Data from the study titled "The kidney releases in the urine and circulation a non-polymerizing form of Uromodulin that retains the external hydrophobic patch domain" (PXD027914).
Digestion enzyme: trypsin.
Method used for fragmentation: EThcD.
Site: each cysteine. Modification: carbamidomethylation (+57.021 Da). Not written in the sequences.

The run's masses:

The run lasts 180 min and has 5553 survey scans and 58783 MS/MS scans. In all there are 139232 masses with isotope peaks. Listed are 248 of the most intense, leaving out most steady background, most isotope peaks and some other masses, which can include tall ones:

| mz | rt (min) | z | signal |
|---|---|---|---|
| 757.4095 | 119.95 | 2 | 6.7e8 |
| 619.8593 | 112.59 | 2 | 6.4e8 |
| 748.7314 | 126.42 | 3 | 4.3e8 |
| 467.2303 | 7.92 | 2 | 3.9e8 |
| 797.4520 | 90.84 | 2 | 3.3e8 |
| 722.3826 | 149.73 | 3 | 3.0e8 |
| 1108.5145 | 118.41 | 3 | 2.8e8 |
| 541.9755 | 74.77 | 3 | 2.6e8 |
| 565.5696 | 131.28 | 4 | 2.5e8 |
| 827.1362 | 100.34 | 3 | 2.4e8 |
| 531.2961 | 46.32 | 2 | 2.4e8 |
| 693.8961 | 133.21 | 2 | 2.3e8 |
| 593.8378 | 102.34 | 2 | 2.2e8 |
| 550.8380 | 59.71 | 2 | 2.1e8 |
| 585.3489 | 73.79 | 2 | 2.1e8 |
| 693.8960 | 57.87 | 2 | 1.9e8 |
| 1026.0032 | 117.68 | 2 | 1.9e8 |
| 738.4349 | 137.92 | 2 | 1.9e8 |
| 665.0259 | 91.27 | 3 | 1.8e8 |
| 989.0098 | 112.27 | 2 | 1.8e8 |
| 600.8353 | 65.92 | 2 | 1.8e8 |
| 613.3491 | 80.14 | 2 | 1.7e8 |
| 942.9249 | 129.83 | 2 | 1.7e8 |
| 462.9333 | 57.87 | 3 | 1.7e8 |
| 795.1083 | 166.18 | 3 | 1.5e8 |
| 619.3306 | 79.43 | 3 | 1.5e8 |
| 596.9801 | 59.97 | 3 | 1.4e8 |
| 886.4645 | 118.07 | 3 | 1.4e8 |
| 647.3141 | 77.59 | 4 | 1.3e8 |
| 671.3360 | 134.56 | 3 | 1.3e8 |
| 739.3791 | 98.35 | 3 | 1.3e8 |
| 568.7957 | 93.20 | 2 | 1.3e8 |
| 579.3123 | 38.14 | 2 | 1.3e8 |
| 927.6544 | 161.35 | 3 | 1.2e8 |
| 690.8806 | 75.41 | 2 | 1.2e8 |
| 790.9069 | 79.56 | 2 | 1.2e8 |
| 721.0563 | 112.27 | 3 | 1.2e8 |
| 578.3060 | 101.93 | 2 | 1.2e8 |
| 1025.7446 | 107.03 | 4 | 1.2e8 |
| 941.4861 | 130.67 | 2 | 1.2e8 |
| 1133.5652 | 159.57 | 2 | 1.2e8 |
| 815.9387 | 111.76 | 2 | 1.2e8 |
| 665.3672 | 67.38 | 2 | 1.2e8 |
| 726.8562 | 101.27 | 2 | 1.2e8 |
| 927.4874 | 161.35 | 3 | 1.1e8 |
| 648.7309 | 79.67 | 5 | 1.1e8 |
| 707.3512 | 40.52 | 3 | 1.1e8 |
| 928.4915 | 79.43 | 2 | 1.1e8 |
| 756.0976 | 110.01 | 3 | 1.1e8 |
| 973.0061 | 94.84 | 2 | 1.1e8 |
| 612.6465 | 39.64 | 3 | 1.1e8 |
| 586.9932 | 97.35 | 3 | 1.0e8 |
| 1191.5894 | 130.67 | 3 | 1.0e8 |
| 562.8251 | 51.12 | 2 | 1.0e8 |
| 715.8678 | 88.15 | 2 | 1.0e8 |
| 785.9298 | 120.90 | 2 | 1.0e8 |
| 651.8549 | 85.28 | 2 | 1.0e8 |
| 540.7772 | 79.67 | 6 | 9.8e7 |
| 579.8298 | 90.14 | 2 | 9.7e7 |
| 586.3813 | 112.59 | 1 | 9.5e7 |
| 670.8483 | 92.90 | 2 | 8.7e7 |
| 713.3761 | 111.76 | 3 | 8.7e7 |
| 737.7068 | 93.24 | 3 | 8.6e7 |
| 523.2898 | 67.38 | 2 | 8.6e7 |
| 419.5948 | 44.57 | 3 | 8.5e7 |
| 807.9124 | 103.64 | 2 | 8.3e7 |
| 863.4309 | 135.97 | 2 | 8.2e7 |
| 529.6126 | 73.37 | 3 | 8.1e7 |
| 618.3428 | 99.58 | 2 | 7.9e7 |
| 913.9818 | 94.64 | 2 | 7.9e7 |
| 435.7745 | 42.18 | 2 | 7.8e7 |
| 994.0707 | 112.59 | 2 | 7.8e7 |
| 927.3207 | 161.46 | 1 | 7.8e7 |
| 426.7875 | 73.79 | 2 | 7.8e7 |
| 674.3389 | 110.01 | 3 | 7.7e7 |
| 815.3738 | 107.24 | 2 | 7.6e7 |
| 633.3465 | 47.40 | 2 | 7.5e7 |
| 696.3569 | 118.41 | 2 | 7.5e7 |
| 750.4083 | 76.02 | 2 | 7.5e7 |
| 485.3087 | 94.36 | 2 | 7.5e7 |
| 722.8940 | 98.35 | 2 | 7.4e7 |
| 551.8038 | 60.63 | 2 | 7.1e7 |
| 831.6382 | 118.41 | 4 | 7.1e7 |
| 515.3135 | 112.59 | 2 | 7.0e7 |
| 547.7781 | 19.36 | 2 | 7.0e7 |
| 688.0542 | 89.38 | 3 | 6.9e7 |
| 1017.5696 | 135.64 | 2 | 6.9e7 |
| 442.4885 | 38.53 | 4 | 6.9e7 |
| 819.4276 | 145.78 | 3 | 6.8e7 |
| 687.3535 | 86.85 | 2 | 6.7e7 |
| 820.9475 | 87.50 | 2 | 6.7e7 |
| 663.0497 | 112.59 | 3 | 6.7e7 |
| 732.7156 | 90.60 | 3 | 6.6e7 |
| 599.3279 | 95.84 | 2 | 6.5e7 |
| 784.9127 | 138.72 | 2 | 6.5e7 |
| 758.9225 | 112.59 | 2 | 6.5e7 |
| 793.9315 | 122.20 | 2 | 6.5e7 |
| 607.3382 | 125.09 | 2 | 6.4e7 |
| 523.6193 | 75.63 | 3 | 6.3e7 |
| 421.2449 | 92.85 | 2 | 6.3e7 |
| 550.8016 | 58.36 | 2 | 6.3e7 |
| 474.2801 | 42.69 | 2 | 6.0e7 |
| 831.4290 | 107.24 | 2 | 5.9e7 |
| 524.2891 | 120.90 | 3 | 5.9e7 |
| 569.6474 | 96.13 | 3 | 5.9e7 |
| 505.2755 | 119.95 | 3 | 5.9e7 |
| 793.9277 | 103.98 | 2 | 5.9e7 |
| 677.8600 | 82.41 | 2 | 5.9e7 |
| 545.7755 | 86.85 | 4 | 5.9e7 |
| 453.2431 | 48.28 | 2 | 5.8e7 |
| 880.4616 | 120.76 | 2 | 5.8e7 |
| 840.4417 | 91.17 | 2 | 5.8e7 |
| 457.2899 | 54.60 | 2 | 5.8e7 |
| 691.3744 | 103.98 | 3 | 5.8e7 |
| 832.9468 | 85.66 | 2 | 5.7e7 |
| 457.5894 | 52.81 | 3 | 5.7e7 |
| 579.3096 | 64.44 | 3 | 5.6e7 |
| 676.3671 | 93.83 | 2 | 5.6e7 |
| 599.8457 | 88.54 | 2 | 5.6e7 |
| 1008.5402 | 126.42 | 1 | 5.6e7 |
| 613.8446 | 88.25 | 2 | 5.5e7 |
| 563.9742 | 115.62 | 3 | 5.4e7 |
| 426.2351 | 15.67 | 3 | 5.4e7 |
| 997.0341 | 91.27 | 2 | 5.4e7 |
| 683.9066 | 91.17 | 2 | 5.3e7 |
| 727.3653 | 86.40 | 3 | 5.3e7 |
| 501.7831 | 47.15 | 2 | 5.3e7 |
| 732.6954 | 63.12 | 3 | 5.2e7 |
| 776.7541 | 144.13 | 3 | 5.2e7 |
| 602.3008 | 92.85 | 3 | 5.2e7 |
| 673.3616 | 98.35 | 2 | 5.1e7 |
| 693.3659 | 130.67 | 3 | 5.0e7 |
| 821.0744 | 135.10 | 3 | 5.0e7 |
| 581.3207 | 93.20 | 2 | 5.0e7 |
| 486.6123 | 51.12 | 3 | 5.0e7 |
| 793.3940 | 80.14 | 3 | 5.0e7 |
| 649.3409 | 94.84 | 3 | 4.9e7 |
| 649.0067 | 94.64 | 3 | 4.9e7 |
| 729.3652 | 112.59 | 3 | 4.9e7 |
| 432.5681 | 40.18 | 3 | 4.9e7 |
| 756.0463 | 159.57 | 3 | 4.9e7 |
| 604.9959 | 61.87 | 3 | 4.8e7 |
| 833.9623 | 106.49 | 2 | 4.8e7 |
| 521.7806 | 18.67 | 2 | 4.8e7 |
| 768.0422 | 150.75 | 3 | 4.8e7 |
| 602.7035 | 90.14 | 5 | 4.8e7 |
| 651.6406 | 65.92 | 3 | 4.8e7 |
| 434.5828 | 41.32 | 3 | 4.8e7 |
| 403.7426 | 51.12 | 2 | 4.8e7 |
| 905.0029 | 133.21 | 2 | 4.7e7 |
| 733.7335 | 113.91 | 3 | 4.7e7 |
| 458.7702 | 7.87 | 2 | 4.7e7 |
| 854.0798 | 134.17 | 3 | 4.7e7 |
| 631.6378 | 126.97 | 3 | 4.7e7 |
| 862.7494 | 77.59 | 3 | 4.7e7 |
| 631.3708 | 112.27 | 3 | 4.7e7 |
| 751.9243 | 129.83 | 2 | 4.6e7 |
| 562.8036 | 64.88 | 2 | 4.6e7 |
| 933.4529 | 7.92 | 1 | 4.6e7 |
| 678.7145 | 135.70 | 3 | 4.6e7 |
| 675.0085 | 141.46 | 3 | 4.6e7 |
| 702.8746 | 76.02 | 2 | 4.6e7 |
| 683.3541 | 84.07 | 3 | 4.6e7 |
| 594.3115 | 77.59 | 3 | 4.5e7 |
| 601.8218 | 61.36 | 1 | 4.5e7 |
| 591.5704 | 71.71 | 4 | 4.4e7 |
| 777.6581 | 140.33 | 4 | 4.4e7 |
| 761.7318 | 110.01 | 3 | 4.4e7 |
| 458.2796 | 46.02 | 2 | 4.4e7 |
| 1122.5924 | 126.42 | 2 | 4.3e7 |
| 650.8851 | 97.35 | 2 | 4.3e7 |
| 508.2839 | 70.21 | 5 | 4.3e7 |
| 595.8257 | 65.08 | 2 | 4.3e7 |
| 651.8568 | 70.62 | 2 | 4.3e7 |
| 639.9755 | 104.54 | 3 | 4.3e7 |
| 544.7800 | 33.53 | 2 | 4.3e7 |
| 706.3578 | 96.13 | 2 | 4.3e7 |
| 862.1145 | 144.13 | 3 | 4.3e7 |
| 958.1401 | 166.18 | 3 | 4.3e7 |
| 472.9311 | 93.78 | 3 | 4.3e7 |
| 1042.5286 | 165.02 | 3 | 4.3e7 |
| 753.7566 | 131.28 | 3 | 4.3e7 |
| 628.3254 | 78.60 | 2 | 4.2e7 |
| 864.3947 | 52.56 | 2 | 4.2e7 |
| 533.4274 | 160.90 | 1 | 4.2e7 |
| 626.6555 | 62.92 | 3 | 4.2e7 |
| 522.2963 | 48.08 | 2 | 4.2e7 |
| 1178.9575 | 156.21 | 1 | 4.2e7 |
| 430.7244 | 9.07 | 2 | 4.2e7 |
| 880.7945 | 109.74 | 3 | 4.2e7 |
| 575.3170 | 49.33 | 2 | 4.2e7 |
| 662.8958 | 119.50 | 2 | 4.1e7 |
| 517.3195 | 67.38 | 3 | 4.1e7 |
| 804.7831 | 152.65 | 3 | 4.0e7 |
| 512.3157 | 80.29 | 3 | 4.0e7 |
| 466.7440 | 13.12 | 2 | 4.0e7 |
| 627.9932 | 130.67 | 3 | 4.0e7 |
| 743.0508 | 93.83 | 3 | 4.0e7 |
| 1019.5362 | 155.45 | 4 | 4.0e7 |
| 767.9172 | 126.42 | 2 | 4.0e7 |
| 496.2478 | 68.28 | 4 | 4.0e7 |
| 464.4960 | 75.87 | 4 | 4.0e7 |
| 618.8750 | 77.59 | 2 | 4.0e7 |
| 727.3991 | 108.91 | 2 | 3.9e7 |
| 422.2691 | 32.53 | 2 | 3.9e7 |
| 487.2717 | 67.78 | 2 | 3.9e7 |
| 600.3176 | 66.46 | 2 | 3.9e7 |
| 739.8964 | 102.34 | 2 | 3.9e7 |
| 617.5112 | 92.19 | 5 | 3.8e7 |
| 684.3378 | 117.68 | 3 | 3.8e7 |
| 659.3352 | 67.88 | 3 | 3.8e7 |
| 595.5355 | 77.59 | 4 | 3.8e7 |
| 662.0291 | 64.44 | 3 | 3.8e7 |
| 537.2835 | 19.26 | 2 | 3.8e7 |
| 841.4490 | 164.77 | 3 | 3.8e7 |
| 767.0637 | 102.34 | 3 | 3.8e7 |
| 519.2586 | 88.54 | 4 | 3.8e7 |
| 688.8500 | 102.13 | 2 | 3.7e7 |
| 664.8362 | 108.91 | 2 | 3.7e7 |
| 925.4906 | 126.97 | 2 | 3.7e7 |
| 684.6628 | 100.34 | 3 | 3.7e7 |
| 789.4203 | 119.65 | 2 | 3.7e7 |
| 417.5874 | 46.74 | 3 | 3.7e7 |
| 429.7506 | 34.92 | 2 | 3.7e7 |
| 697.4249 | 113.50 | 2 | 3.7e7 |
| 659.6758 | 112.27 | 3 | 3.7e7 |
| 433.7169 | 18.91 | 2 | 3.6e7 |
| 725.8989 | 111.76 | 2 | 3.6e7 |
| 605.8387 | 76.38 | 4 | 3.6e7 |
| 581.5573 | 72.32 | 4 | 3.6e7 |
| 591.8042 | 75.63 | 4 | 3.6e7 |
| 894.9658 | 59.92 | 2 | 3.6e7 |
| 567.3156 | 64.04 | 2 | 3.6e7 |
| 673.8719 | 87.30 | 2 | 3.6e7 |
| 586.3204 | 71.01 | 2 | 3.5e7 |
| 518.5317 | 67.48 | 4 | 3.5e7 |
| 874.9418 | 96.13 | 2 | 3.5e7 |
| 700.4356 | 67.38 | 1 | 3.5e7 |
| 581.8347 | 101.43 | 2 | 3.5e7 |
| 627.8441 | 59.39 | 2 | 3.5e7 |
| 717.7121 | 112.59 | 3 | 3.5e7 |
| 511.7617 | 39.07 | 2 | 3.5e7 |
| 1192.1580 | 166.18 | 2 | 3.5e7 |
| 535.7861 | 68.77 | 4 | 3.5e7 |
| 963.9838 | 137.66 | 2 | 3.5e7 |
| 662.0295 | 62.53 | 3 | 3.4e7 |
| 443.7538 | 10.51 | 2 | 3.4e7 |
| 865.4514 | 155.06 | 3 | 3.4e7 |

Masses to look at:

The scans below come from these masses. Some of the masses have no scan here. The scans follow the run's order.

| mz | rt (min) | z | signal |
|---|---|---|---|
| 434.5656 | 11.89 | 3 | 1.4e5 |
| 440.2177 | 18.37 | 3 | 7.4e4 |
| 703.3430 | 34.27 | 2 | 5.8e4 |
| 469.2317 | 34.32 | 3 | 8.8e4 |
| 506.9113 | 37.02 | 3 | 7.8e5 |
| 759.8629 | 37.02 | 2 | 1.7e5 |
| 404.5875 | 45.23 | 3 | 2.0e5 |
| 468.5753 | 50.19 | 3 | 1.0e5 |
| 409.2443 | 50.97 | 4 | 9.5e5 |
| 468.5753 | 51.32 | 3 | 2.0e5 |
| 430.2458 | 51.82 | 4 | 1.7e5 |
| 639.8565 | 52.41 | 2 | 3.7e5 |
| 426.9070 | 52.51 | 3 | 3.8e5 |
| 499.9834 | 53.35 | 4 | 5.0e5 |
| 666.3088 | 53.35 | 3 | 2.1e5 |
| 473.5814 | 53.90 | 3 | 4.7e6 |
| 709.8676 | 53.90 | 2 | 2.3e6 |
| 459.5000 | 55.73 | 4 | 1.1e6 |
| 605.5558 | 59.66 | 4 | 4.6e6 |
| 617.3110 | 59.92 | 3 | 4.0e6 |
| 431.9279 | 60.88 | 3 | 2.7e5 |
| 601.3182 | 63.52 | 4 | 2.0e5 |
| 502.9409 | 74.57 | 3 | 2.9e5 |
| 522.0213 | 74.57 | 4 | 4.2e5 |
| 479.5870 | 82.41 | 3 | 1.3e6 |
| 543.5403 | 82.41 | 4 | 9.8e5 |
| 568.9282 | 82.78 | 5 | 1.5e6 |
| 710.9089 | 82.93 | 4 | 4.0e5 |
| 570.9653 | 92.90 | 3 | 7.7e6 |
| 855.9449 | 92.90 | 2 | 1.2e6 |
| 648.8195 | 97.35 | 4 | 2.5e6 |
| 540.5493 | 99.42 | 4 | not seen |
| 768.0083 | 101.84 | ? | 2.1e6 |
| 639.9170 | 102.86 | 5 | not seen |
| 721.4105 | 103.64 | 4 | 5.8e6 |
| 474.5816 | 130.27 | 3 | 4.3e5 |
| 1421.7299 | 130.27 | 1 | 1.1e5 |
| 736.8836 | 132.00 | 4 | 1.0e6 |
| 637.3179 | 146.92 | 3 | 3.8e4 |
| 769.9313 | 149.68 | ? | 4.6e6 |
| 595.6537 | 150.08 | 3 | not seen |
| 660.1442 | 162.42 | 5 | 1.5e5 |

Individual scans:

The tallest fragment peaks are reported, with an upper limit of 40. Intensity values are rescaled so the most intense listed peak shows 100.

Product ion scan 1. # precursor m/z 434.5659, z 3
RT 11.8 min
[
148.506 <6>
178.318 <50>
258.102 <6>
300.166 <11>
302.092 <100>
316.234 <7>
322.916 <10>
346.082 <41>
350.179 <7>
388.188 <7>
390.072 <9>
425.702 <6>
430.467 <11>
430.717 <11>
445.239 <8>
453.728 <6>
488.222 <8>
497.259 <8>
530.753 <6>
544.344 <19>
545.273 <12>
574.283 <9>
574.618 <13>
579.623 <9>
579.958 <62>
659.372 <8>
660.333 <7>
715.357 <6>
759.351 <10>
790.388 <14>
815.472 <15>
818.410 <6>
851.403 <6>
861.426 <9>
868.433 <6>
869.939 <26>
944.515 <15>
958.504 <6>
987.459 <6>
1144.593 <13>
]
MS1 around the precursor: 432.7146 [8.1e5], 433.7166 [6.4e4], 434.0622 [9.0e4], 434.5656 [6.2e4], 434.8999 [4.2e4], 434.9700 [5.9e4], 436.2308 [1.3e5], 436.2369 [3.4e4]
Candidate: LKGLDDREEAR
Confidence in the match: confident
Runners-up: n/a
Annotation:
mz,ion
316.23,c3
388.19,y6²⁺
488.22,z4
530.75,y9²⁺
544.34,c5
659.37,c6
759.35,z6
815.47,c7
944.52,c8
987.46,z8
1144.59,c10

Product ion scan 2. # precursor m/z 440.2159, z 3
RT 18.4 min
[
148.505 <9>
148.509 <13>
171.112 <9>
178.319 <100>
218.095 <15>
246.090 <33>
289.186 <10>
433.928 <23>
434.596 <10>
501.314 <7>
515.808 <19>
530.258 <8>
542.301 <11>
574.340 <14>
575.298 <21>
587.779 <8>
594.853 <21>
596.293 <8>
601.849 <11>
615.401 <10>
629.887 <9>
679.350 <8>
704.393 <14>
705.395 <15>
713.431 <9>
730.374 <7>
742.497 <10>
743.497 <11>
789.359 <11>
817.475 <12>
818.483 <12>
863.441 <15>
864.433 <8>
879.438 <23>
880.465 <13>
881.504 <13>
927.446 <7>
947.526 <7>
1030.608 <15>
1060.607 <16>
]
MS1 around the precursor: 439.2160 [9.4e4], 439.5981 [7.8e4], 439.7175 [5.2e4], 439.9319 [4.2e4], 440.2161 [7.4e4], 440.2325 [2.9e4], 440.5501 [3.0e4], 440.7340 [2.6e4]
Candidate: AGANVTQMHYAR
Confidence in the match: probable
Runners-up: n/a
Annotation:
mz,ion
530.26,z4
587.78,z10²⁺
789.36,z6
927.45,c9

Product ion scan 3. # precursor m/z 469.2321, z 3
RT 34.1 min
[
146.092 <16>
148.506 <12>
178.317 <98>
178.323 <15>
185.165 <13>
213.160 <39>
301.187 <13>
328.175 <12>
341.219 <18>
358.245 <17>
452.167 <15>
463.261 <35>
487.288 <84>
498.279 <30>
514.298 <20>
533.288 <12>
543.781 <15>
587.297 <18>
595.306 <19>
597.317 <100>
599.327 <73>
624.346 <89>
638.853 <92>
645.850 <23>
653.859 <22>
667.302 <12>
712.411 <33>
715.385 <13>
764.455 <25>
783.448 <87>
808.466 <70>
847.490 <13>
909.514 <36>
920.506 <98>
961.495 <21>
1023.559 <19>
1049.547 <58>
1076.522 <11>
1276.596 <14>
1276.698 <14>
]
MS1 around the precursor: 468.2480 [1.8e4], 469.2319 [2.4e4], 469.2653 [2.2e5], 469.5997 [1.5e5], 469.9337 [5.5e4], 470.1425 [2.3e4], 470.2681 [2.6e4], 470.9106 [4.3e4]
Candidate: SESELERLDAEK
Confidence in the match: probable
Runners-up: n/a
Annotation:
mz,ion
543.78,z9²⁺
587.30,z10²⁺
595.31,y10²⁺
715.39,z6
961.50,c8
1076.52,c9
1276.60,c11

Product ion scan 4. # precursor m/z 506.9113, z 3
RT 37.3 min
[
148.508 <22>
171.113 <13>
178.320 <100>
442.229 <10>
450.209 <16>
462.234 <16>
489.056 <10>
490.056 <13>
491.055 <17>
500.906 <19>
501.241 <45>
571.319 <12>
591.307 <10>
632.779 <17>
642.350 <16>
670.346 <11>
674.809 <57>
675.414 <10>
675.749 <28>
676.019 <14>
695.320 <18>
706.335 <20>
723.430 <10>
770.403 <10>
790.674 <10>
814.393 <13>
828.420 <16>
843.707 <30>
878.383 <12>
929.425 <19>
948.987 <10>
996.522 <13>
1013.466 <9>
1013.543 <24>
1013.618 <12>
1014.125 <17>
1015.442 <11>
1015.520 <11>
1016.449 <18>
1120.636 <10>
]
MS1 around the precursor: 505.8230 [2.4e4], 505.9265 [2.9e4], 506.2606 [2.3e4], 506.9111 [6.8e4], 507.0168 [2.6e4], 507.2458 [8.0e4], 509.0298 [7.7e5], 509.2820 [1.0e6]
Candidate: GLSQTSDDGHLNFK
Confidence in the match: confident
Runners-up: n/a
Annotation:
mz,ion
171.11,b2
450.21,y12³⁺
500.91,p-H2O³⁺
501.24,p-NH3³⁺
591.31,c6
642.35,z5
674.81,y12²⁺
695.32,c13²⁺
706.34,c7
814.39,z7
878.38,c9
929.43,z8
1015.44,c10
1016.45,z9

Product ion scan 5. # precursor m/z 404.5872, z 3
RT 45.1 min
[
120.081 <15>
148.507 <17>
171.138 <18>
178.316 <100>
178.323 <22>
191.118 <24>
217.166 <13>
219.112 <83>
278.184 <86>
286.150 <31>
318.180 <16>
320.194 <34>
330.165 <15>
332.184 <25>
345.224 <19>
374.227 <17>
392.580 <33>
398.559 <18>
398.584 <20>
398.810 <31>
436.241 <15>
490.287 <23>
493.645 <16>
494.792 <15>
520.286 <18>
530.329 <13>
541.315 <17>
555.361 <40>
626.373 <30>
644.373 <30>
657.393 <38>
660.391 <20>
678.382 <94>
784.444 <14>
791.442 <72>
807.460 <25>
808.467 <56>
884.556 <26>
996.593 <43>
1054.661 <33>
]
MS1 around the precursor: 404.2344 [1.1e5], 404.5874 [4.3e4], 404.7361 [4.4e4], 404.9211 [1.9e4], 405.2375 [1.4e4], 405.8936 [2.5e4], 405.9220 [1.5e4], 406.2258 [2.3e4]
Candidate: KALVASSPLLGR
Confidence in the match: confident
Runners-up: n/a
Annotation:
mz,ion
217.17,c2
278.18,y5²⁺
320.19,b7-H2O²⁺
345.22,y3
398.58,p-H2O³⁺
555.36,y5
626.37,z6
657.39,b7
784.44,z8
884.56,c9
996.59,z10
1054.66,c11

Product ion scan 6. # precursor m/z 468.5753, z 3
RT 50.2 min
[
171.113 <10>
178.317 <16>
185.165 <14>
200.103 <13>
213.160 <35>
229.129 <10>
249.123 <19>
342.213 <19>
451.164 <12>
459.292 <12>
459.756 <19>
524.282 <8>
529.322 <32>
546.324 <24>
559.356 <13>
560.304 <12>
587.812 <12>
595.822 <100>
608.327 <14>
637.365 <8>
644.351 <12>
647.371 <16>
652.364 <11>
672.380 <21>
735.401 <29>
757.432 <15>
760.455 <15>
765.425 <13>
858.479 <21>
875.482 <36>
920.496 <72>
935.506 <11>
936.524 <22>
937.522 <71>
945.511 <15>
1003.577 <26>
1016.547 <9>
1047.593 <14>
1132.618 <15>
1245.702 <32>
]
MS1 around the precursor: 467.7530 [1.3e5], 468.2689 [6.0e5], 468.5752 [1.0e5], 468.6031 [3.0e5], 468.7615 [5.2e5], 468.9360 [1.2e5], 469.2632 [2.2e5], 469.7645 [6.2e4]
Candidate: GMQFTLHGSIQGK
Confidence in the match: possible
Runners-up: n/a
Annotation:
mz,ion
608.33,y11²⁺

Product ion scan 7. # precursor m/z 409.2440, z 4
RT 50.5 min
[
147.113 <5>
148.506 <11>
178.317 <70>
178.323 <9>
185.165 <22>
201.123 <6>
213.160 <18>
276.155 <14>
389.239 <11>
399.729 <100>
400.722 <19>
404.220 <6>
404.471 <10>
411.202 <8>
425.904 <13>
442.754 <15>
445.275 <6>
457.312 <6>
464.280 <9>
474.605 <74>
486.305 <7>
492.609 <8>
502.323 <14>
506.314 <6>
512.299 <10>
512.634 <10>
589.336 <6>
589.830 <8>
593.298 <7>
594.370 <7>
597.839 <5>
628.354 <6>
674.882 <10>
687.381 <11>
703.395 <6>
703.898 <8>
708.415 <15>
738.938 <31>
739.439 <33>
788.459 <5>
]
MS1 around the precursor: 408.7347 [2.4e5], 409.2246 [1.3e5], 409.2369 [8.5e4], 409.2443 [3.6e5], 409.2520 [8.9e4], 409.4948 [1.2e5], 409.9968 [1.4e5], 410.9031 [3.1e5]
Candidate: VLGAVHNLYKPLPGR
Confidence in the match: probable
Runners-up: n/a
Annotation:
mz,ion
185.17,a2
213.16,b2
457.31,c5
464.28,z8²⁺
474.61,y13³⁺
512.30,y14³⁺
512.63,y14³⁺ M+1
589.83,z10²⁺
594.37,c6
597.84,y10²⁺
674.88,z12²⁺
703.40,z13²⁺
703.90,z13²⁺ M+1
708.42,c7
738.94,c14²⁺
739.44,c14²⁺ M+1

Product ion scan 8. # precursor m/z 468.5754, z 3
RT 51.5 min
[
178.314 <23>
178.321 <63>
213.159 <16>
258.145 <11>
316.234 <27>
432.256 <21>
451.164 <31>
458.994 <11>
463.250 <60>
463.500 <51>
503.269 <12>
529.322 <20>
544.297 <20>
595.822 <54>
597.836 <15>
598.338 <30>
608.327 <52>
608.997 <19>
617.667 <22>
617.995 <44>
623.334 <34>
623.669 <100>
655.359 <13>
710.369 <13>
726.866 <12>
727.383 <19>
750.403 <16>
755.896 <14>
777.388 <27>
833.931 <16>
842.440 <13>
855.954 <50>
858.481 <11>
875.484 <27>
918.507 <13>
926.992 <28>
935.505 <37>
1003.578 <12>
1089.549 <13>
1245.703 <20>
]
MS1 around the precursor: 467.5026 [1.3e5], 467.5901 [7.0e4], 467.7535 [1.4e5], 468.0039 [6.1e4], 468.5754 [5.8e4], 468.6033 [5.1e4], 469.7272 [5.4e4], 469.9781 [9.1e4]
Candidate: GMQFTLHGSIQGK
Confidence in the match: probable
Runners-up: n/a
Annotation:
mz,ion
258.15,y5-NH3²⁺
544.30,y10²⁺
608.33,y11²⁺
710.37,z7
1089.55,c10

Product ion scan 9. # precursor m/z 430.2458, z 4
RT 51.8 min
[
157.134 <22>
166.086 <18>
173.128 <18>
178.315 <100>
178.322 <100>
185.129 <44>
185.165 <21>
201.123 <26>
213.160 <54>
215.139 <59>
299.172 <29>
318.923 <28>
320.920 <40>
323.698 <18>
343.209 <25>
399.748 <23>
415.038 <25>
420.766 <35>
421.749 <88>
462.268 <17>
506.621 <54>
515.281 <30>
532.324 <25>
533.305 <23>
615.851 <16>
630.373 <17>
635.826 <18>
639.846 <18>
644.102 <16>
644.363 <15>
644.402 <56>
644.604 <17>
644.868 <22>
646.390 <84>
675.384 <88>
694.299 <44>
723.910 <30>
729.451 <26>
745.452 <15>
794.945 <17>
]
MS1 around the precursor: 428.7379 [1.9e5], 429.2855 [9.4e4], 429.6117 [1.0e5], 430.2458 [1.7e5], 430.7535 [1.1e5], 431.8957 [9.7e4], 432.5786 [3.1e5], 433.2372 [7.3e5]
Candidate: no reliable match

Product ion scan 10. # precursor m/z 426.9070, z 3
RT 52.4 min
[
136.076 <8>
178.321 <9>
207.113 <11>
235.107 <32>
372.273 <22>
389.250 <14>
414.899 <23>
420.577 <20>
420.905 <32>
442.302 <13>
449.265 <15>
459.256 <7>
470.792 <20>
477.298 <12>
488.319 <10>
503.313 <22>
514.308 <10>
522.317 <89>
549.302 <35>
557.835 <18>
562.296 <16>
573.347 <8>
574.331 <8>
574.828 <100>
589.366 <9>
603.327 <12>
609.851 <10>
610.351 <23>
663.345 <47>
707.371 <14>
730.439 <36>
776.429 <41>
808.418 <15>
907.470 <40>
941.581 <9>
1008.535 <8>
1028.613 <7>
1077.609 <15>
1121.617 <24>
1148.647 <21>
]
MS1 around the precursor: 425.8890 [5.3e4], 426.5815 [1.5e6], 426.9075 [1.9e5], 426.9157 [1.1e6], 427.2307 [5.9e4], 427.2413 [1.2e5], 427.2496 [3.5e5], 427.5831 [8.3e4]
Candidate: DKPTFTTVTLR
Confidence in the match: confident
Runners-up: n/a
Annotation:
mz,ion
389.25,y3
420.91,p-H2O³⁺
459.26,c4
488.32,y4
573.35,z5
574.33,z10²⁺
589.37,y5
707.37,c6
808.42,c7
1008.54,c9
1121.62,c10

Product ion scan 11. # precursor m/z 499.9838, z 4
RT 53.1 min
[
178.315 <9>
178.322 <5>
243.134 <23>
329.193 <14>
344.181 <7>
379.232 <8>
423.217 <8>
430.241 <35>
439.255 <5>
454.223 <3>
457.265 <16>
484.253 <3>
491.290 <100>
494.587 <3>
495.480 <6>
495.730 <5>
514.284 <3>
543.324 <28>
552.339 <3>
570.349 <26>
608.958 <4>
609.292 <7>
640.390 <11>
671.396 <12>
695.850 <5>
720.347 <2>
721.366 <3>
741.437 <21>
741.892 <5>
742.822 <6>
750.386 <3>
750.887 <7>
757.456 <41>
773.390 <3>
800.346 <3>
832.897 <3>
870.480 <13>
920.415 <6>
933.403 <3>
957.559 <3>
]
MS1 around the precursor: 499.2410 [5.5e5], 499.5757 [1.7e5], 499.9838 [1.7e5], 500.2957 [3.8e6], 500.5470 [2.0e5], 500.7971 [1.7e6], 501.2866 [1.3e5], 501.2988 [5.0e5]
Candidate: GDGSHIFSDDLDAHNAAVR
Confidence in the match: probable
Runners-up: n/a
Annotation:
mz,ion
495.48,p-H2O⁴⁺
495.73,p-NH3⁴⁺
514.28,z5
608.96,y17³⁺
609.29,y17³⁺ M+1
721.37,y7-NH3
742.82,c14²⁺
832.90,z15²⁺
920.42,c18²⁺
933.40,c9
Probably mixed in: LETILTPGR/2 at m/z 500.30, with b2 243.13, y3 329.19, b3 344.18, y4 430.24, b4 457.27, y5 543.32, b5 570.35, b6 671.40, y7 757.46

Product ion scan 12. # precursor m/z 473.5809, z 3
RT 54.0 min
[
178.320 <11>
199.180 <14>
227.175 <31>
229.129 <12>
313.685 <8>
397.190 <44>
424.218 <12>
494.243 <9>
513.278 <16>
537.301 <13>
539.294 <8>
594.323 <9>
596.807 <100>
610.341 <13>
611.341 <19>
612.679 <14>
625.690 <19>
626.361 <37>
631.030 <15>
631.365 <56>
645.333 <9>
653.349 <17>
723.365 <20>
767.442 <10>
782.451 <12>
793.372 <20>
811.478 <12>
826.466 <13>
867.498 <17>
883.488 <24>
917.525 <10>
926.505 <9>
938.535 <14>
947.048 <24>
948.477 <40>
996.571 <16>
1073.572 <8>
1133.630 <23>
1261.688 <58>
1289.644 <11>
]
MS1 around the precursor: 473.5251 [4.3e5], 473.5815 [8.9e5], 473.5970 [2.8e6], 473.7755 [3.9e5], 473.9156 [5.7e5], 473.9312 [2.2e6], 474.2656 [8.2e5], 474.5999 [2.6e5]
Candidate: RLAGDLPADFSEK
Confidence in the match: confident
Runners-up: n/a
Annotation:
mz,ion
313.69,b6²⁺
397.19,y7²⁺
513.28,b5
626.36,b6
645.33,c12²⁺
793.37,y7
811.48,c8
926.51,c9
1073.57,c10
1289.64,c12

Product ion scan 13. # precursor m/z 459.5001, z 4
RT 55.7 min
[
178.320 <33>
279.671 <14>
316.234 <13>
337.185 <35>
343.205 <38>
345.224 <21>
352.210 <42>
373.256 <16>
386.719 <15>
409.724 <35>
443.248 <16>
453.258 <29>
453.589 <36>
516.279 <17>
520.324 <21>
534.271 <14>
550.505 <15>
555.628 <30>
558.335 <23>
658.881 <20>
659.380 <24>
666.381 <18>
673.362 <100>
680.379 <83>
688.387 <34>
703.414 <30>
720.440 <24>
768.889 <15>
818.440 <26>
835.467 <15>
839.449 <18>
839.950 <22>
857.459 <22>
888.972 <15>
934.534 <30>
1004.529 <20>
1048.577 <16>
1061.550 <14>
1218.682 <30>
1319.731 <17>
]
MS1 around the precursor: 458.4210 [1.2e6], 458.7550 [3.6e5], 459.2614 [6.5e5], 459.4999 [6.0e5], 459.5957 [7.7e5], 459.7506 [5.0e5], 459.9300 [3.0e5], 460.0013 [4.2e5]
Candidate: VAISLHAVPAEVDDSRR
Confidence in the match: possible
Runners-up: n/a
Annotation:
mz,ion
555.63,y15³⁺
839.45,c16²⁺
839.95,c16²⁺ M+1
1319.73,c13

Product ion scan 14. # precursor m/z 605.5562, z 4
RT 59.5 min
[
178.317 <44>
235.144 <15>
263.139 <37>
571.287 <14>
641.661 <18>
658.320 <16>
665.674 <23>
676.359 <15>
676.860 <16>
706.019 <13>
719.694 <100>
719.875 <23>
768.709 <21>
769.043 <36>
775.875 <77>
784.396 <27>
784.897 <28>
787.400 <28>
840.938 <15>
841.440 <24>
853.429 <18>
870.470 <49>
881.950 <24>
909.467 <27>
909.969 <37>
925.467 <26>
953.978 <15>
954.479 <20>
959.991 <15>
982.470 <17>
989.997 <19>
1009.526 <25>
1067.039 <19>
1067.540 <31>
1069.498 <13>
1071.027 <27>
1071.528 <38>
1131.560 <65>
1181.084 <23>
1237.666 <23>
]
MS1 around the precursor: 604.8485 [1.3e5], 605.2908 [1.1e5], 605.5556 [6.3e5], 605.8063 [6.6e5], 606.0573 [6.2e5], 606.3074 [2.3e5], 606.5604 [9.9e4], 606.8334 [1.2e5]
Candidate: VYYAGSLVRPGGNSELHTVDER
Confidence in the match: confident
Runners-up: n/a
Annotation:
mz,ion
235.14,a2
263.14,b2
571.29,c5
641.66,y18³⁺
658.32,c6
676.36,c13²⁺
676.86,c13²⁺ M+1
706.02,b20³⁺
719.69,y20³⁺
719.88,c14²⁺
768.71,z21³⁺
769.04,z21³⁺ M+1
784.40,c15²⁺
784.90,c15²⁺ M+1
840.94,c16²⁺
841.44,c16²⁺ M+1
870.47,c8
881.95,z16²⁺
909.47,c17²⁺
909.97,c17²⁺ M+1
925.47,z17²⁺
953.98,z18²⁺
954.48,z18²⁺ M+1
959.99,c18²⁺
982.47,z8
1009.53,c19²⁺
1067.04,c20²⁺
1067.54,c20²⁺ M+1
1069.50,z9
1071.03,z20²⁺
1071.53,z20²⁺ M+1
1131.56,c21²⁺
1237.67,c12

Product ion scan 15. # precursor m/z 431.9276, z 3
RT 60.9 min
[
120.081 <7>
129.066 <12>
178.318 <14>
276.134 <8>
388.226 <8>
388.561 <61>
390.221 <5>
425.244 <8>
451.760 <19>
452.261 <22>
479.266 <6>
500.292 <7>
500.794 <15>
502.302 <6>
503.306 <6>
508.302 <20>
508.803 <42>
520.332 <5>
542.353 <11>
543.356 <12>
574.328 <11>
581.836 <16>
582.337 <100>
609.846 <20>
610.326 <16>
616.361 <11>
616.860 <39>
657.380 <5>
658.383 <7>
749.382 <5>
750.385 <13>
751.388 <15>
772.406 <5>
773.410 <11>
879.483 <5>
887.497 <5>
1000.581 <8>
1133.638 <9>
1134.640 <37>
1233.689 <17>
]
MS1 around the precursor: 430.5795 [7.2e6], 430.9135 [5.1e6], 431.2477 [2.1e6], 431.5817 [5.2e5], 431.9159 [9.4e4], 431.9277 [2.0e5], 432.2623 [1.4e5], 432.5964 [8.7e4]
Candidate: FLAHAPANILVK
Confidence in the match: possible
Runners-up: n/a
Annotation:
mz,ion
120.08,immonium F
508.80,y10-NH3²⁺
574.33,b11²⁺

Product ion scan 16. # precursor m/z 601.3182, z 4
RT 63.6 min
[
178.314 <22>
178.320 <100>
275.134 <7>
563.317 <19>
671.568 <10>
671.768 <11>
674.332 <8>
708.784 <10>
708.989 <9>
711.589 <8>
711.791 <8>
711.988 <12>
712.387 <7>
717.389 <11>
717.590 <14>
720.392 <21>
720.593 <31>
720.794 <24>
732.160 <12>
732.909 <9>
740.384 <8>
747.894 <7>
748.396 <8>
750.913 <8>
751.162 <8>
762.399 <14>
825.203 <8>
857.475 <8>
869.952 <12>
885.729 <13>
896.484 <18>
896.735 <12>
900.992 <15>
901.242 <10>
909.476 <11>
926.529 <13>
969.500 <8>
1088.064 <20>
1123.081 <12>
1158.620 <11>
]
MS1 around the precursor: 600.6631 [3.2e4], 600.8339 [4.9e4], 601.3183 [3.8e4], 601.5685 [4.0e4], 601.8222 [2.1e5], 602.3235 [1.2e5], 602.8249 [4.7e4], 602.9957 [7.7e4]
Candidate: TAVEHGLPSLPWAHPQAGAHVAR
Confidence in the match: probable
Runners-up: n/a
Annotation:
mz,ion
747.89,z14²⁺
748.40,z14²⁺ M+1
762.40,z22³⁺
869.95,c16²⁺
896.48,z17²⁺
909.48,c9
969.50,c19²⁺
1123.08,c22²⁺

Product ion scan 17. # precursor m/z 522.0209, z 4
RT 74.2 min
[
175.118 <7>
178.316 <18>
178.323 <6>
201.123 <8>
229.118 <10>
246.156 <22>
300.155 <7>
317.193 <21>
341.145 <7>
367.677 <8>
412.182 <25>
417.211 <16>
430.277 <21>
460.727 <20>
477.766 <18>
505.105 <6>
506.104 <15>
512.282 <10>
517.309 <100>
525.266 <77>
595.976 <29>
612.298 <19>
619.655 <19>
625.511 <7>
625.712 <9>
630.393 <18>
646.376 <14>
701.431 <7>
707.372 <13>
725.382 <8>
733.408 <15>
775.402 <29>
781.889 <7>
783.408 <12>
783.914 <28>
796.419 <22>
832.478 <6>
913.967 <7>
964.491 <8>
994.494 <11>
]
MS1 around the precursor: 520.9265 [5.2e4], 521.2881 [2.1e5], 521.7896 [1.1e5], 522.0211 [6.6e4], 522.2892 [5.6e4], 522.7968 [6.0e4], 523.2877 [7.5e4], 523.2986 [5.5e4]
Candidate: DLAPGEAVYITEDGKLHTR
Confidence in the match: possible
Runners-up: n/a
Annotation:
mz,ion
175.12,y1
201.12,a2
229.12,b2
300.16,b3
595.98,y16³⁺
619.66,y17³⁺
707.37,y12-H2O²⁺
913.97,c17²⁺
964.49,c18²⁺

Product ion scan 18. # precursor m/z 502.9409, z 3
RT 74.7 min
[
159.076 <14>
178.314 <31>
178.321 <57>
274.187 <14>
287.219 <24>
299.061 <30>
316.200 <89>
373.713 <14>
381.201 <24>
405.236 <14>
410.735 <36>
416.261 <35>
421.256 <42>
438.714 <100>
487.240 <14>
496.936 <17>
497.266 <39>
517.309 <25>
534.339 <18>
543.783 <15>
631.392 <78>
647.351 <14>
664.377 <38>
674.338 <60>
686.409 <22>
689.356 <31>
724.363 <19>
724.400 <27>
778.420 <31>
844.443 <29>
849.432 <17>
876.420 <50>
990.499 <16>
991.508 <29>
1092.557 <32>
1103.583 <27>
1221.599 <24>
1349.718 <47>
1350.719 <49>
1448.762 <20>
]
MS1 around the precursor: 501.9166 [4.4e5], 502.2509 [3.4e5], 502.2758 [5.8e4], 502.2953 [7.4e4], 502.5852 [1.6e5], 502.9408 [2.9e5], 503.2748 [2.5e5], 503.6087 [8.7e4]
Candidate: LRETFNDPLFVR
Confidence in the match: confident
Runners-up: n/a
Annotation:
mz,ion
274.19,y2
287.22,c2
316.20,y5²⁺
373.71,y6²⁺
381.20,b6²⁺
405.24,z3
416.26,c3
421.26,y3
438.71,b7²⁺
487.24,b8²⁺
496.94,p-H2O³⁺
497.27,p-NH3³⁺
517.31,c4
534.34,y4
543.78,b9²⁺
631.39,y5
647.35,b5
664.38,c5
689.36,z11²⁺
778.42,c6
844.44,z7
876.42,b7
990.50,c8
991.51,z8
1092.56,z9
1103.58,c9
1221.60,z10
1349.72,c11
1350.72,c11 M+1

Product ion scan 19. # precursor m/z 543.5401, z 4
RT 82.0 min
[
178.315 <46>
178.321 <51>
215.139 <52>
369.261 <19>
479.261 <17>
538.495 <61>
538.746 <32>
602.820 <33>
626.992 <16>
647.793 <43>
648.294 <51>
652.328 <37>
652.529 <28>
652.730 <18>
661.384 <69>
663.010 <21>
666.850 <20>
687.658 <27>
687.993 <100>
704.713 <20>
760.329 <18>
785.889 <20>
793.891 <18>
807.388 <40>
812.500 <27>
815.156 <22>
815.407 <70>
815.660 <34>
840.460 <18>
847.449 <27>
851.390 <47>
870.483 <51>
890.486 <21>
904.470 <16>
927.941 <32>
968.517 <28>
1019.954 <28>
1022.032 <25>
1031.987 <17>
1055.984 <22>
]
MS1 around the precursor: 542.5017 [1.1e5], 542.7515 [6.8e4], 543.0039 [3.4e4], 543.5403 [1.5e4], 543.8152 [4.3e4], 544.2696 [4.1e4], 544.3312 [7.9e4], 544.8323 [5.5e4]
Candidate: IAYNLFTQKPKEELSDFK
Confidence in the match: probable
Runners-up: n/a
Annotation:
mz,ion
479.26,c4
602.82,z10²⁺
661.38,c11²⁺
663.01,y16³⁺
666.85,z11²⁺
840.46,c7
847.45,z14²⁺
851.39,z7
890.49,c15²⁺
904.47,z15²⁺
968.52,c8

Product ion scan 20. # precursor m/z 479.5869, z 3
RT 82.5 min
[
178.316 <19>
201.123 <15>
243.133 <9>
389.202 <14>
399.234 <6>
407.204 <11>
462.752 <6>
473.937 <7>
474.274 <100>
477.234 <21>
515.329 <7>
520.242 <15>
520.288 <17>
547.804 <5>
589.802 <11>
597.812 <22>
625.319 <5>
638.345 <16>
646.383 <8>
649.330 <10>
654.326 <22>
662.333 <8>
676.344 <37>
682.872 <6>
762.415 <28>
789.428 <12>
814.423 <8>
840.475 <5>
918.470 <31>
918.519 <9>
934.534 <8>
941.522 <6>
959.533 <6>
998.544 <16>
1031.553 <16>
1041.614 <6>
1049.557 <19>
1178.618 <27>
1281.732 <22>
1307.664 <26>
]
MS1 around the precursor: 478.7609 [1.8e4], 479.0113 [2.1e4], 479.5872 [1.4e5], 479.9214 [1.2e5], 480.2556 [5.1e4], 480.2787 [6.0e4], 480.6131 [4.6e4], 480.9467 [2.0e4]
Candidate: IEEMRLELFEK
Confidence in the match: possible
Runners-up: IEEMRIELFEK (possible)
Annotation, assuming the first:
mz,ion
243.13,b2
389.20,c3
399.23,int(RLE)
407.20,z3
520.24,c4
520.29,z4
589.80,z9²⁺
597.81,y9²⁺
649.33,z5
662.33,y10²⁺
676.34,c5
762.42,z6
789.43,c6
918.47,c7
918.52,z7
934.53,y7
1031.55,c8
1049.56,z8
1178.62,c9
1307.66,c10

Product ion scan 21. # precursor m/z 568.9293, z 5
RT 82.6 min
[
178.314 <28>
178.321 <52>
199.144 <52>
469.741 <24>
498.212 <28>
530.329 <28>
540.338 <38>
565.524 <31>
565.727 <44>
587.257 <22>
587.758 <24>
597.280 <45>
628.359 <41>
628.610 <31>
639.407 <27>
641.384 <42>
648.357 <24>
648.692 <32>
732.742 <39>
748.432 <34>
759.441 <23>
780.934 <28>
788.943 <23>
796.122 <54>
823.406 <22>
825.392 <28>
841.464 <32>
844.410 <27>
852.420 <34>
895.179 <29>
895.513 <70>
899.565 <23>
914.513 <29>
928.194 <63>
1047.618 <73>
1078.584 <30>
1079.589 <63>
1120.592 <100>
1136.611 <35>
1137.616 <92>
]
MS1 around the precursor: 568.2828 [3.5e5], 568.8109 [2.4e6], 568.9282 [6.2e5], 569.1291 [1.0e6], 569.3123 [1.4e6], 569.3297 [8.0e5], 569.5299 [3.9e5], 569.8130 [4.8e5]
Candidate: TTLTVIRPRPEDVEGQPILRPLPSR
Confidence in the match: probable
Runners-up: n/a
Annotation:
mz,ion
565.52,p-NH3⁵⁺
565.73,p-NH3⁵⁺ M+1
641.38,c11²⁺
648.36,z17³⁺
648.69,z17³⁺ M+1
732.74,z19³⁺
748.43,c13²⁺
780.93,z14²⁺
788.94,y14²⁺
796.12,c21³⁺
841.46,c15²⁺
895.18,c24³⁺
895.51,c24³⁺ M+1
899.57,c8

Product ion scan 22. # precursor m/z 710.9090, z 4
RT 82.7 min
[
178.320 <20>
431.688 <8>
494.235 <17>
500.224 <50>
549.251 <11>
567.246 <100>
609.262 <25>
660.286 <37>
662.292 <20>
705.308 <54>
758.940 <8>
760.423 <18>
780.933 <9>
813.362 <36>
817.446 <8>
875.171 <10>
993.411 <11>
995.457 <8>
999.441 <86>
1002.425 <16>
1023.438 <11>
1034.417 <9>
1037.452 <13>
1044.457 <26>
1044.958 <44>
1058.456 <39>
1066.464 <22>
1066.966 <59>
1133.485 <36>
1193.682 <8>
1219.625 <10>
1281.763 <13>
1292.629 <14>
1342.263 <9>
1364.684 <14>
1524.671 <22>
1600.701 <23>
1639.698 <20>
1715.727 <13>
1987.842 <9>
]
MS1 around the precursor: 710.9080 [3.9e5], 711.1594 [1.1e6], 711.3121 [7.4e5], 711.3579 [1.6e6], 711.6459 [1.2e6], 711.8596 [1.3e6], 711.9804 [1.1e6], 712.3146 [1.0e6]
Candidate: TTLTVIRPRPEDVEGQPILRPLPSR
Confidence in the match: possible
Runners-up: n/a
Annotation:
mz,ion
780.93,z14²⁺
1193.68,c21²⁺
1281.76,c11
1342.26,c24²⁺
Probably mixed in: QYANDNGVDGVWTYDDATK/3 at m/z 711.31, with y5 549.25, y7 813.36, y8 999.44, b10 1034.42, b11 1133.49

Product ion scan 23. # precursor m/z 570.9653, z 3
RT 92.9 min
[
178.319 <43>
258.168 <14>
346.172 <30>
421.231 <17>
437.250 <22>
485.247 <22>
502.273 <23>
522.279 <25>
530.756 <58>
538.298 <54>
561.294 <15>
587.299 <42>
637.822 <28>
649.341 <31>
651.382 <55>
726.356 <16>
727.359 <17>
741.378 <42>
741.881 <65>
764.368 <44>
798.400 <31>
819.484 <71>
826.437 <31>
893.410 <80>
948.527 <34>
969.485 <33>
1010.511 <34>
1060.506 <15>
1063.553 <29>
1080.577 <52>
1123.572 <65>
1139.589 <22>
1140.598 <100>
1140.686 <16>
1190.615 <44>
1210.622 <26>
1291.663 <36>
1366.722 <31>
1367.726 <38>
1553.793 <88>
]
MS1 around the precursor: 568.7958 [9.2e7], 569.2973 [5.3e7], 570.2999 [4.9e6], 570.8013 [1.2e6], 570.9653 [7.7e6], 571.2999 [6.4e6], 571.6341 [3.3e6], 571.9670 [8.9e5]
Candidate: VGGDRFDEAIITYVR
Confidence in the match: confident
Runners-up: n/a
Annotation:
mz,ion
258.17,z2
346.17,c4
421.23,z3
437.25,y3
485.25,b5
502.27,c5
522.28,z4
530.76,b10²⁺
538.30,y4
587.30,b11²⁺
637.82,b12²⁺
649.34,c6
651.38,y5
741.38,z12²⁺
741.88,z12²⁺ M+1
764.37,c7
798.40,z14²⁺
819.48,z7
893.41,c8
948.53,z8
1060.51,b10
1063.55,z9
1190.62,c11
1210.62,z10
1291.66,c12
1366.72,z11
1367.73,z11+H
1553.79,c14

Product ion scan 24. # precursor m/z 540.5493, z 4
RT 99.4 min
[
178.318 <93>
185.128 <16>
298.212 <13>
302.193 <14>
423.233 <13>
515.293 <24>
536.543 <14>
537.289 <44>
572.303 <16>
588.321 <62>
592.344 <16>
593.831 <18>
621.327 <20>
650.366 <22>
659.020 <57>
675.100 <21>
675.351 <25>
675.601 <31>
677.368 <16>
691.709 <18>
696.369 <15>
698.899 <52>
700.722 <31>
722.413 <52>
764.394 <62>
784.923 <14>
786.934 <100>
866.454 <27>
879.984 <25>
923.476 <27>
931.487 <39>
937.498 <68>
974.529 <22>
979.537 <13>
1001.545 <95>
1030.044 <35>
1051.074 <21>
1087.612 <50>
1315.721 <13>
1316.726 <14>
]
Candidate: ALLNYDGLPLDIKESVDKR
Confidence in the match: confident
Runners-up: n/a
Annotation:
mz,ion
185.13,b2
298.21,b3
423.23,z7²⁺
537.29,z9²⁺
588.32,z5
592.34,c5
593.83,z10²⁺
621.33,y16³⁺
650.37,y11²⁺
659.02,y17³⁺
698.90,z12²⁺
722.41,c13²⁺
764.39,c7
784.92,z14²⁺
786.93,c14²⁺
866.45,z15²⁺
879.98,c16²⁺
923.48,z16²⁺
931.49,y16²⁺
937.50,c17²⁺
974.53,c9
1001.55,c18²⁺
1087.61,c10
1315.72,c12
1316.73,c12 M+1

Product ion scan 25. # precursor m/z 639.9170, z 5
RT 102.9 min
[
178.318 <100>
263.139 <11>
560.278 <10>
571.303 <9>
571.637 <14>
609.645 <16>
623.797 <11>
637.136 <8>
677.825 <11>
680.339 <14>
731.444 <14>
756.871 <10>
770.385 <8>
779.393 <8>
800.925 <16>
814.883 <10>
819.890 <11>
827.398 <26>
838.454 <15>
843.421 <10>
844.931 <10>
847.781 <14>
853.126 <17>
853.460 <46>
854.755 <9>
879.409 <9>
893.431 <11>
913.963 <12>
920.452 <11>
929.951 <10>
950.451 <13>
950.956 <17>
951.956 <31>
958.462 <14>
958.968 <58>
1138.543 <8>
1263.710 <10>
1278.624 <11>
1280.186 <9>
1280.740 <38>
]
Candidate: HFHVYLQPDRDSDEGAIGVHGITDEFLK
Confidence in the match: possible
Runners-up: n/a
Annotation:
mz,ion
560.28,b9-H2O²⁺
571.30,y10-NH3²⁺
756.87,c12²⁺
779.39,b6-H2O
854.76,c23³⁺
951.96,y18²⁺

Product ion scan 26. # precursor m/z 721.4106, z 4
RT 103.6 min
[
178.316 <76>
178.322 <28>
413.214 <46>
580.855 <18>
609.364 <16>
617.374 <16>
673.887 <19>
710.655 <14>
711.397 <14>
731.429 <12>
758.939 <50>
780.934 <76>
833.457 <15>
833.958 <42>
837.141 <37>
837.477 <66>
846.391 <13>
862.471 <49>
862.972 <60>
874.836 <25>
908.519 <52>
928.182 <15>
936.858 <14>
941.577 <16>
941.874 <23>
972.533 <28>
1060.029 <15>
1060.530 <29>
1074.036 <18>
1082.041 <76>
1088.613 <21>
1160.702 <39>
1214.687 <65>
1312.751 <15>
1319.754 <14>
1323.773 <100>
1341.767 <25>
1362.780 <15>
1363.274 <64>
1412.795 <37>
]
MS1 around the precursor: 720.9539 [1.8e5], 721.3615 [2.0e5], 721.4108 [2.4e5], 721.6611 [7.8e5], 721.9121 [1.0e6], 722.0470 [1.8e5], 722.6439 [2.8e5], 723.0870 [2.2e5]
Against scan 21, this peptide measures about 42.00 Da heavier. The peaks in common include scan 21's z14²⁺. Moved by the same mass, divided by the ion's charge: that scan's c8 to 941.58, c15²⁺ to 862.47.
Candidate: (+42.01)-TTLTVIRPRPEDVEGQPILRPLPSR
Confidence in the match: probable
Runners-up: n/a
Annotation:
mz,ion
580.86,z10²⁺
609.36,z11²⁺
617.37,y11²⁺
673.89,z12²⁺
711.40,b12²⁺
731.43,y13²⁺
780.93,z14²⁺
833.96,c14²⁺
837.14,z22³⁺
837.48,z22³⁺ M+1
862.47,c15²⁺
862.97,c15²⁺ M+1
874.84,z23³⁺
908.52,z24³⁺
941.58,c8
1160.70,z10
1214.69,c21²⁺
1319.75,y23²⁺
1323.77,c11
1362.78,y12
1363.27,c24²⁺

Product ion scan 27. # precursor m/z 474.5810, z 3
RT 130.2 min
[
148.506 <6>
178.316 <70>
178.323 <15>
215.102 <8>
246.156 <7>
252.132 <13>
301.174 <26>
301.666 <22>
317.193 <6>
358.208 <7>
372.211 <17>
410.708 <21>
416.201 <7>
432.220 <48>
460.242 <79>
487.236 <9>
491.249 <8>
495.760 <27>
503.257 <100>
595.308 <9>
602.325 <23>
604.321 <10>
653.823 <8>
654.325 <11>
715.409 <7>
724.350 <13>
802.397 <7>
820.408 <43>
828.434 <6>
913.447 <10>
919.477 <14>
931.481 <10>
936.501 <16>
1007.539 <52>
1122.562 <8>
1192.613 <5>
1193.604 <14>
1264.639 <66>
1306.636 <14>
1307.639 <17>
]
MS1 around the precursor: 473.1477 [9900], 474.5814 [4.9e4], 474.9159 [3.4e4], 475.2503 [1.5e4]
Candidate: VDYLSELVADAAR
Confidence in the match: confident
Runners-up: n/a
Annotation:
mz,ion
215.10,b2
246.16,y2
252.13,y5²⁺
301.17,z3
301.67,y6²⁺
317.19,y3
358.21,y7²⁺
416.20,z4
432.22,y4
487.24,z5
491.25,b4
503.26,y5
595.31,c5
602.33,y6
604.32,y11²⁺
653.82,z12²⁺
654.33,z12²⁺ M+1
715.41,y7
724.35,c6
802.40,b7-H2O
820.41,b7
828.43,z8
919.48,b8
931.48,y9
936.50,c8
1007.54,c9
1122.56,c10
1192.61,z11+H
1193.60,c11
1264.64,c12
1306.64,z12
1307.64,z12+H

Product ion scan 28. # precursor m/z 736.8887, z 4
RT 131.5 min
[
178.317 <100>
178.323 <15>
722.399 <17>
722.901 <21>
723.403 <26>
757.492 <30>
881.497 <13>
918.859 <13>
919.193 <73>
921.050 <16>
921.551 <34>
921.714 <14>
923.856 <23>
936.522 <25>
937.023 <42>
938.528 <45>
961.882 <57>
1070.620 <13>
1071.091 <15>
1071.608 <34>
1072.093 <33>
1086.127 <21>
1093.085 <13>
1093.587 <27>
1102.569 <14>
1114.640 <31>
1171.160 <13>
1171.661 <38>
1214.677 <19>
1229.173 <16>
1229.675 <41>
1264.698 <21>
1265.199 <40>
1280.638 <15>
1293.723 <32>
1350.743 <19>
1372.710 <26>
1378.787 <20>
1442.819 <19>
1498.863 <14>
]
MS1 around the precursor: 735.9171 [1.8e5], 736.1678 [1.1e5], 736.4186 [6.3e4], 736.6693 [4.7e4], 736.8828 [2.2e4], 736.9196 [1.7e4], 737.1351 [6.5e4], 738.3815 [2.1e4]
Candidate: EGNVHGLWHIFYDSPEHLIAVQALAK
Confidence in the match: possible
Runners-up: n/a
Annotation:
mz,ion
1280.64,c22²⁺
1372.71,c24²⁺

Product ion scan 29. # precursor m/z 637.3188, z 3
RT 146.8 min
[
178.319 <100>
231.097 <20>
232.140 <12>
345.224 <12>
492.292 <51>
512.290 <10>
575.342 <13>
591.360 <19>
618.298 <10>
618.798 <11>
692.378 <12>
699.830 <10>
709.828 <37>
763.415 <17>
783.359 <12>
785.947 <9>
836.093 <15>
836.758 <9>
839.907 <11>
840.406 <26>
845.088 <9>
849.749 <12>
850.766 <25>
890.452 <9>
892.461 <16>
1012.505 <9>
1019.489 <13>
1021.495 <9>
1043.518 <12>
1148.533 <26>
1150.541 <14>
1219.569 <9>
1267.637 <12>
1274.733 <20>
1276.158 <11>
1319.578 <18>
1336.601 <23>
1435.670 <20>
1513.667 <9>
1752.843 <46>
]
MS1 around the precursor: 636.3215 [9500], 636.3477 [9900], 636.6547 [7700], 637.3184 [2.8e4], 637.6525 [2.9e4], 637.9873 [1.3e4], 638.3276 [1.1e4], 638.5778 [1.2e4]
Candidate: LGPLMYAEEEGEVFLGR
Confidence in the match: confident
Runners-up: n/a
Annotation:
mz,ion
232.14,y2
345.22,y3
492.29,y4
512.29,b5
575.34,z5
591.36,y5
618.30,y11²⁺
618.80,y11²⁺ M+1
692.38,c6
699.83,y12²⁺
763.42,c7
890.45,z8
892.46,c8
1019.49,z9
1021.50,c9
1148.53,z10
1150.54,c10
1219.57,z11
1319.58,b12
1336.60,c12
1435.67,c13
1513.67,z13
1752.84,c16

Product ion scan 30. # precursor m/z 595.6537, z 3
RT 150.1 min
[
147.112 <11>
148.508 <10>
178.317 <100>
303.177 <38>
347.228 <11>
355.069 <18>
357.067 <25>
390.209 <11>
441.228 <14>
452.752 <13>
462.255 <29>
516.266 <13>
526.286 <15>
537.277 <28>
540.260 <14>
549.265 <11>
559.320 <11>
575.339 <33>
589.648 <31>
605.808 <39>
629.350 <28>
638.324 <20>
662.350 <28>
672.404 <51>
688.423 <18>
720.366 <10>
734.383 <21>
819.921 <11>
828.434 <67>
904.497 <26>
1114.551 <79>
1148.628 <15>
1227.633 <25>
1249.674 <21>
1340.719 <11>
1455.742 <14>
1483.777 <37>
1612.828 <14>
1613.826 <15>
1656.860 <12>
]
Candidate: RESFTLFSELLDSIK
Confidence in the match: confident
Runners-up: n/a
Annotation:
mz,ion
147.11,y1
303.18,c2
347.23,y3
390.21,c3
441.23,b7²⁺
452.75,y8²⁺
462.26,y4
526.29,y9²⁺
537.28,c4
540.26,b9-H2O²⁺
549.27,b9²⁺
559.32,z5
575.34,y5
589.65,p-H2O³⁺
605.81,b10²⁺
638.32,c5
662.35,b11²⁺
672.40,z6
688.42,y6
734.38,b6
819.92,b14²⁺
828.43,c14²⁺
904.50,y8
1114.55,c9
1148.63,z10
1227.63,c10
1249.67,z11
1340.72,c11
1455.74,c12
1483.78,z13
1612.83,z14
1613.83,z14+H

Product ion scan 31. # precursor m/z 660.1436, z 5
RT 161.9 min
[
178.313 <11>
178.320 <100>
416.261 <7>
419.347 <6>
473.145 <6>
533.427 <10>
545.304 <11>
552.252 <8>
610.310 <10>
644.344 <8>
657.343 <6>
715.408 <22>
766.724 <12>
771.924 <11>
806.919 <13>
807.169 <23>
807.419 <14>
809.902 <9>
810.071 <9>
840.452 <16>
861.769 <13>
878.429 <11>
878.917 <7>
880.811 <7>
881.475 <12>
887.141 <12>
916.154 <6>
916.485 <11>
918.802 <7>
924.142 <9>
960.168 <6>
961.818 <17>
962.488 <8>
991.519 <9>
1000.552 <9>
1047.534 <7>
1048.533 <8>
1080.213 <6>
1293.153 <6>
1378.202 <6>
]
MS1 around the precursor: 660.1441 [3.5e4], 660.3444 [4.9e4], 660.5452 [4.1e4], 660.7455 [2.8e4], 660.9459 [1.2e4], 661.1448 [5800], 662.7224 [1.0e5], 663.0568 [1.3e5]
Candidate: RIEEGIREVMGAIAHFPGTVDHILSEYTR
Confidence in the match: probable
Runners-up: n/a
Annotation:
mz,ion
416.26,c3
545.30,c4
552.25,z4
644.34,c11²⁺
715.41,c6
766.72,z21³⁺
771.92,c14²⁺
809.90,z14²⁺
840.45,c15²⁺
861.77,z23³⁺
878.43,z15²⁺
881.48,y7
887.14,c24³⁺
916.15,c25³⁺
916.49,c25³⁺ M+1
1000.55,c8
1047.53,y28³⁺

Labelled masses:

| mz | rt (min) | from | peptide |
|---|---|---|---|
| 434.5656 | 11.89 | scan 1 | LKGLDDREEAR |
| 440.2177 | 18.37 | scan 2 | AGANVTQMHYAR |
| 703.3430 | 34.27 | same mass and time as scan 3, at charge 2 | SESELERLDAEK |
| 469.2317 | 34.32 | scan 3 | SESELERLDAEK |
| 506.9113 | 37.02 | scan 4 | GLSQTSDDGHLNFK |
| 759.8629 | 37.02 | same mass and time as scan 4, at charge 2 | GLSQTSDDGHLNFK |
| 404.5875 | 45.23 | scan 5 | KALVASSPLLGR |
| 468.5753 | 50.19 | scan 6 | GMQFTLHGSIQGK (uncertain) |
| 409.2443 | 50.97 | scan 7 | VLGAVHNLYKPLPGR |
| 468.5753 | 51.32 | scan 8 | GMQFTLHGSIQGK |
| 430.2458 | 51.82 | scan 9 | not assigned |
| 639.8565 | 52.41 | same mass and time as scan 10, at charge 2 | DKPTFTTVTLR |
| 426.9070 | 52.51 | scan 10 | DKPTFTTVTLR |
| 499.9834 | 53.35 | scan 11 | GDGSHIFSDDLDAHNAAVR |
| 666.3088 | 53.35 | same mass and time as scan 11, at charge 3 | GDGSHIFSDDLDAHNAAVR |
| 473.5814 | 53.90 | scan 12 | RLAGDLPADFSEK |
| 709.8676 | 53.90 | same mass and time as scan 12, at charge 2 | RLAGDLPADFSEK |
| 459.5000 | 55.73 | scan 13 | VAISLHAVPAEVDDSRR (uncertain) |
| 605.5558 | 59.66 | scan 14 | VYYAGSLVRPGGNSELHTVDER |
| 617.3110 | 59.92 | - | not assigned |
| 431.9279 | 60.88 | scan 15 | FLAHAPANILVK (only a guess) |
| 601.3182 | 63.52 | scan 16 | TAVEHGLPSLPWAHPQAGAHVAR |
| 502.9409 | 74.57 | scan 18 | LRETFNDPLFVR |
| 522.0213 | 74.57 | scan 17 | DLAPGEAVYITEDGKLHTR (uncertain) |
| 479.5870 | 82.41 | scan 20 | IEEMRLELFEK (I or L uncertain) |
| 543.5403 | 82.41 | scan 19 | IAYNLFTQKPKEELSDFK |
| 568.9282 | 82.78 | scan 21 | TTLTVIRPRPEDVEGQPILRPLPSR |
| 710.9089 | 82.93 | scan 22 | TTLTVIRPRPEDVEGQPILRPLPSR (uncertain) |
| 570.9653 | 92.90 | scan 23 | VGGDRFDEAIITYVR |
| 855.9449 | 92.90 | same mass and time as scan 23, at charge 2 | VGGDRFDEAIITYVR |
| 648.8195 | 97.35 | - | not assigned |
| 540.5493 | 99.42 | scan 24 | ALLNYDGLPLDIKESVDKR |
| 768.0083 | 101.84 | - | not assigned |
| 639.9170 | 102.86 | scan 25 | HFHVYLQPDRDSDEGAIGVHGITDEFLK (uncertain) |
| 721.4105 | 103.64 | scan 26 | (+42.01)-TTLTVIRPRPEDVEGQPILRPLPSR |
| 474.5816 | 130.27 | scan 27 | VDYLSELVADAAR |
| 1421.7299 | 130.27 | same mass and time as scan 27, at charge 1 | VDYLSELVADAAR |
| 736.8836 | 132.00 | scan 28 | EGNVHGLWHIFYDSPEHLIAVQALAK (uncertain) |
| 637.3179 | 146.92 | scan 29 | LGPLMYAEEEGEVFLGR |
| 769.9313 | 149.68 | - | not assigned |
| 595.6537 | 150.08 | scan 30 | RESFTLFSELLDSIK |
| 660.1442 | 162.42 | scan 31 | RIEEGIREVMGAIAHFPGTVDHILSEYTR |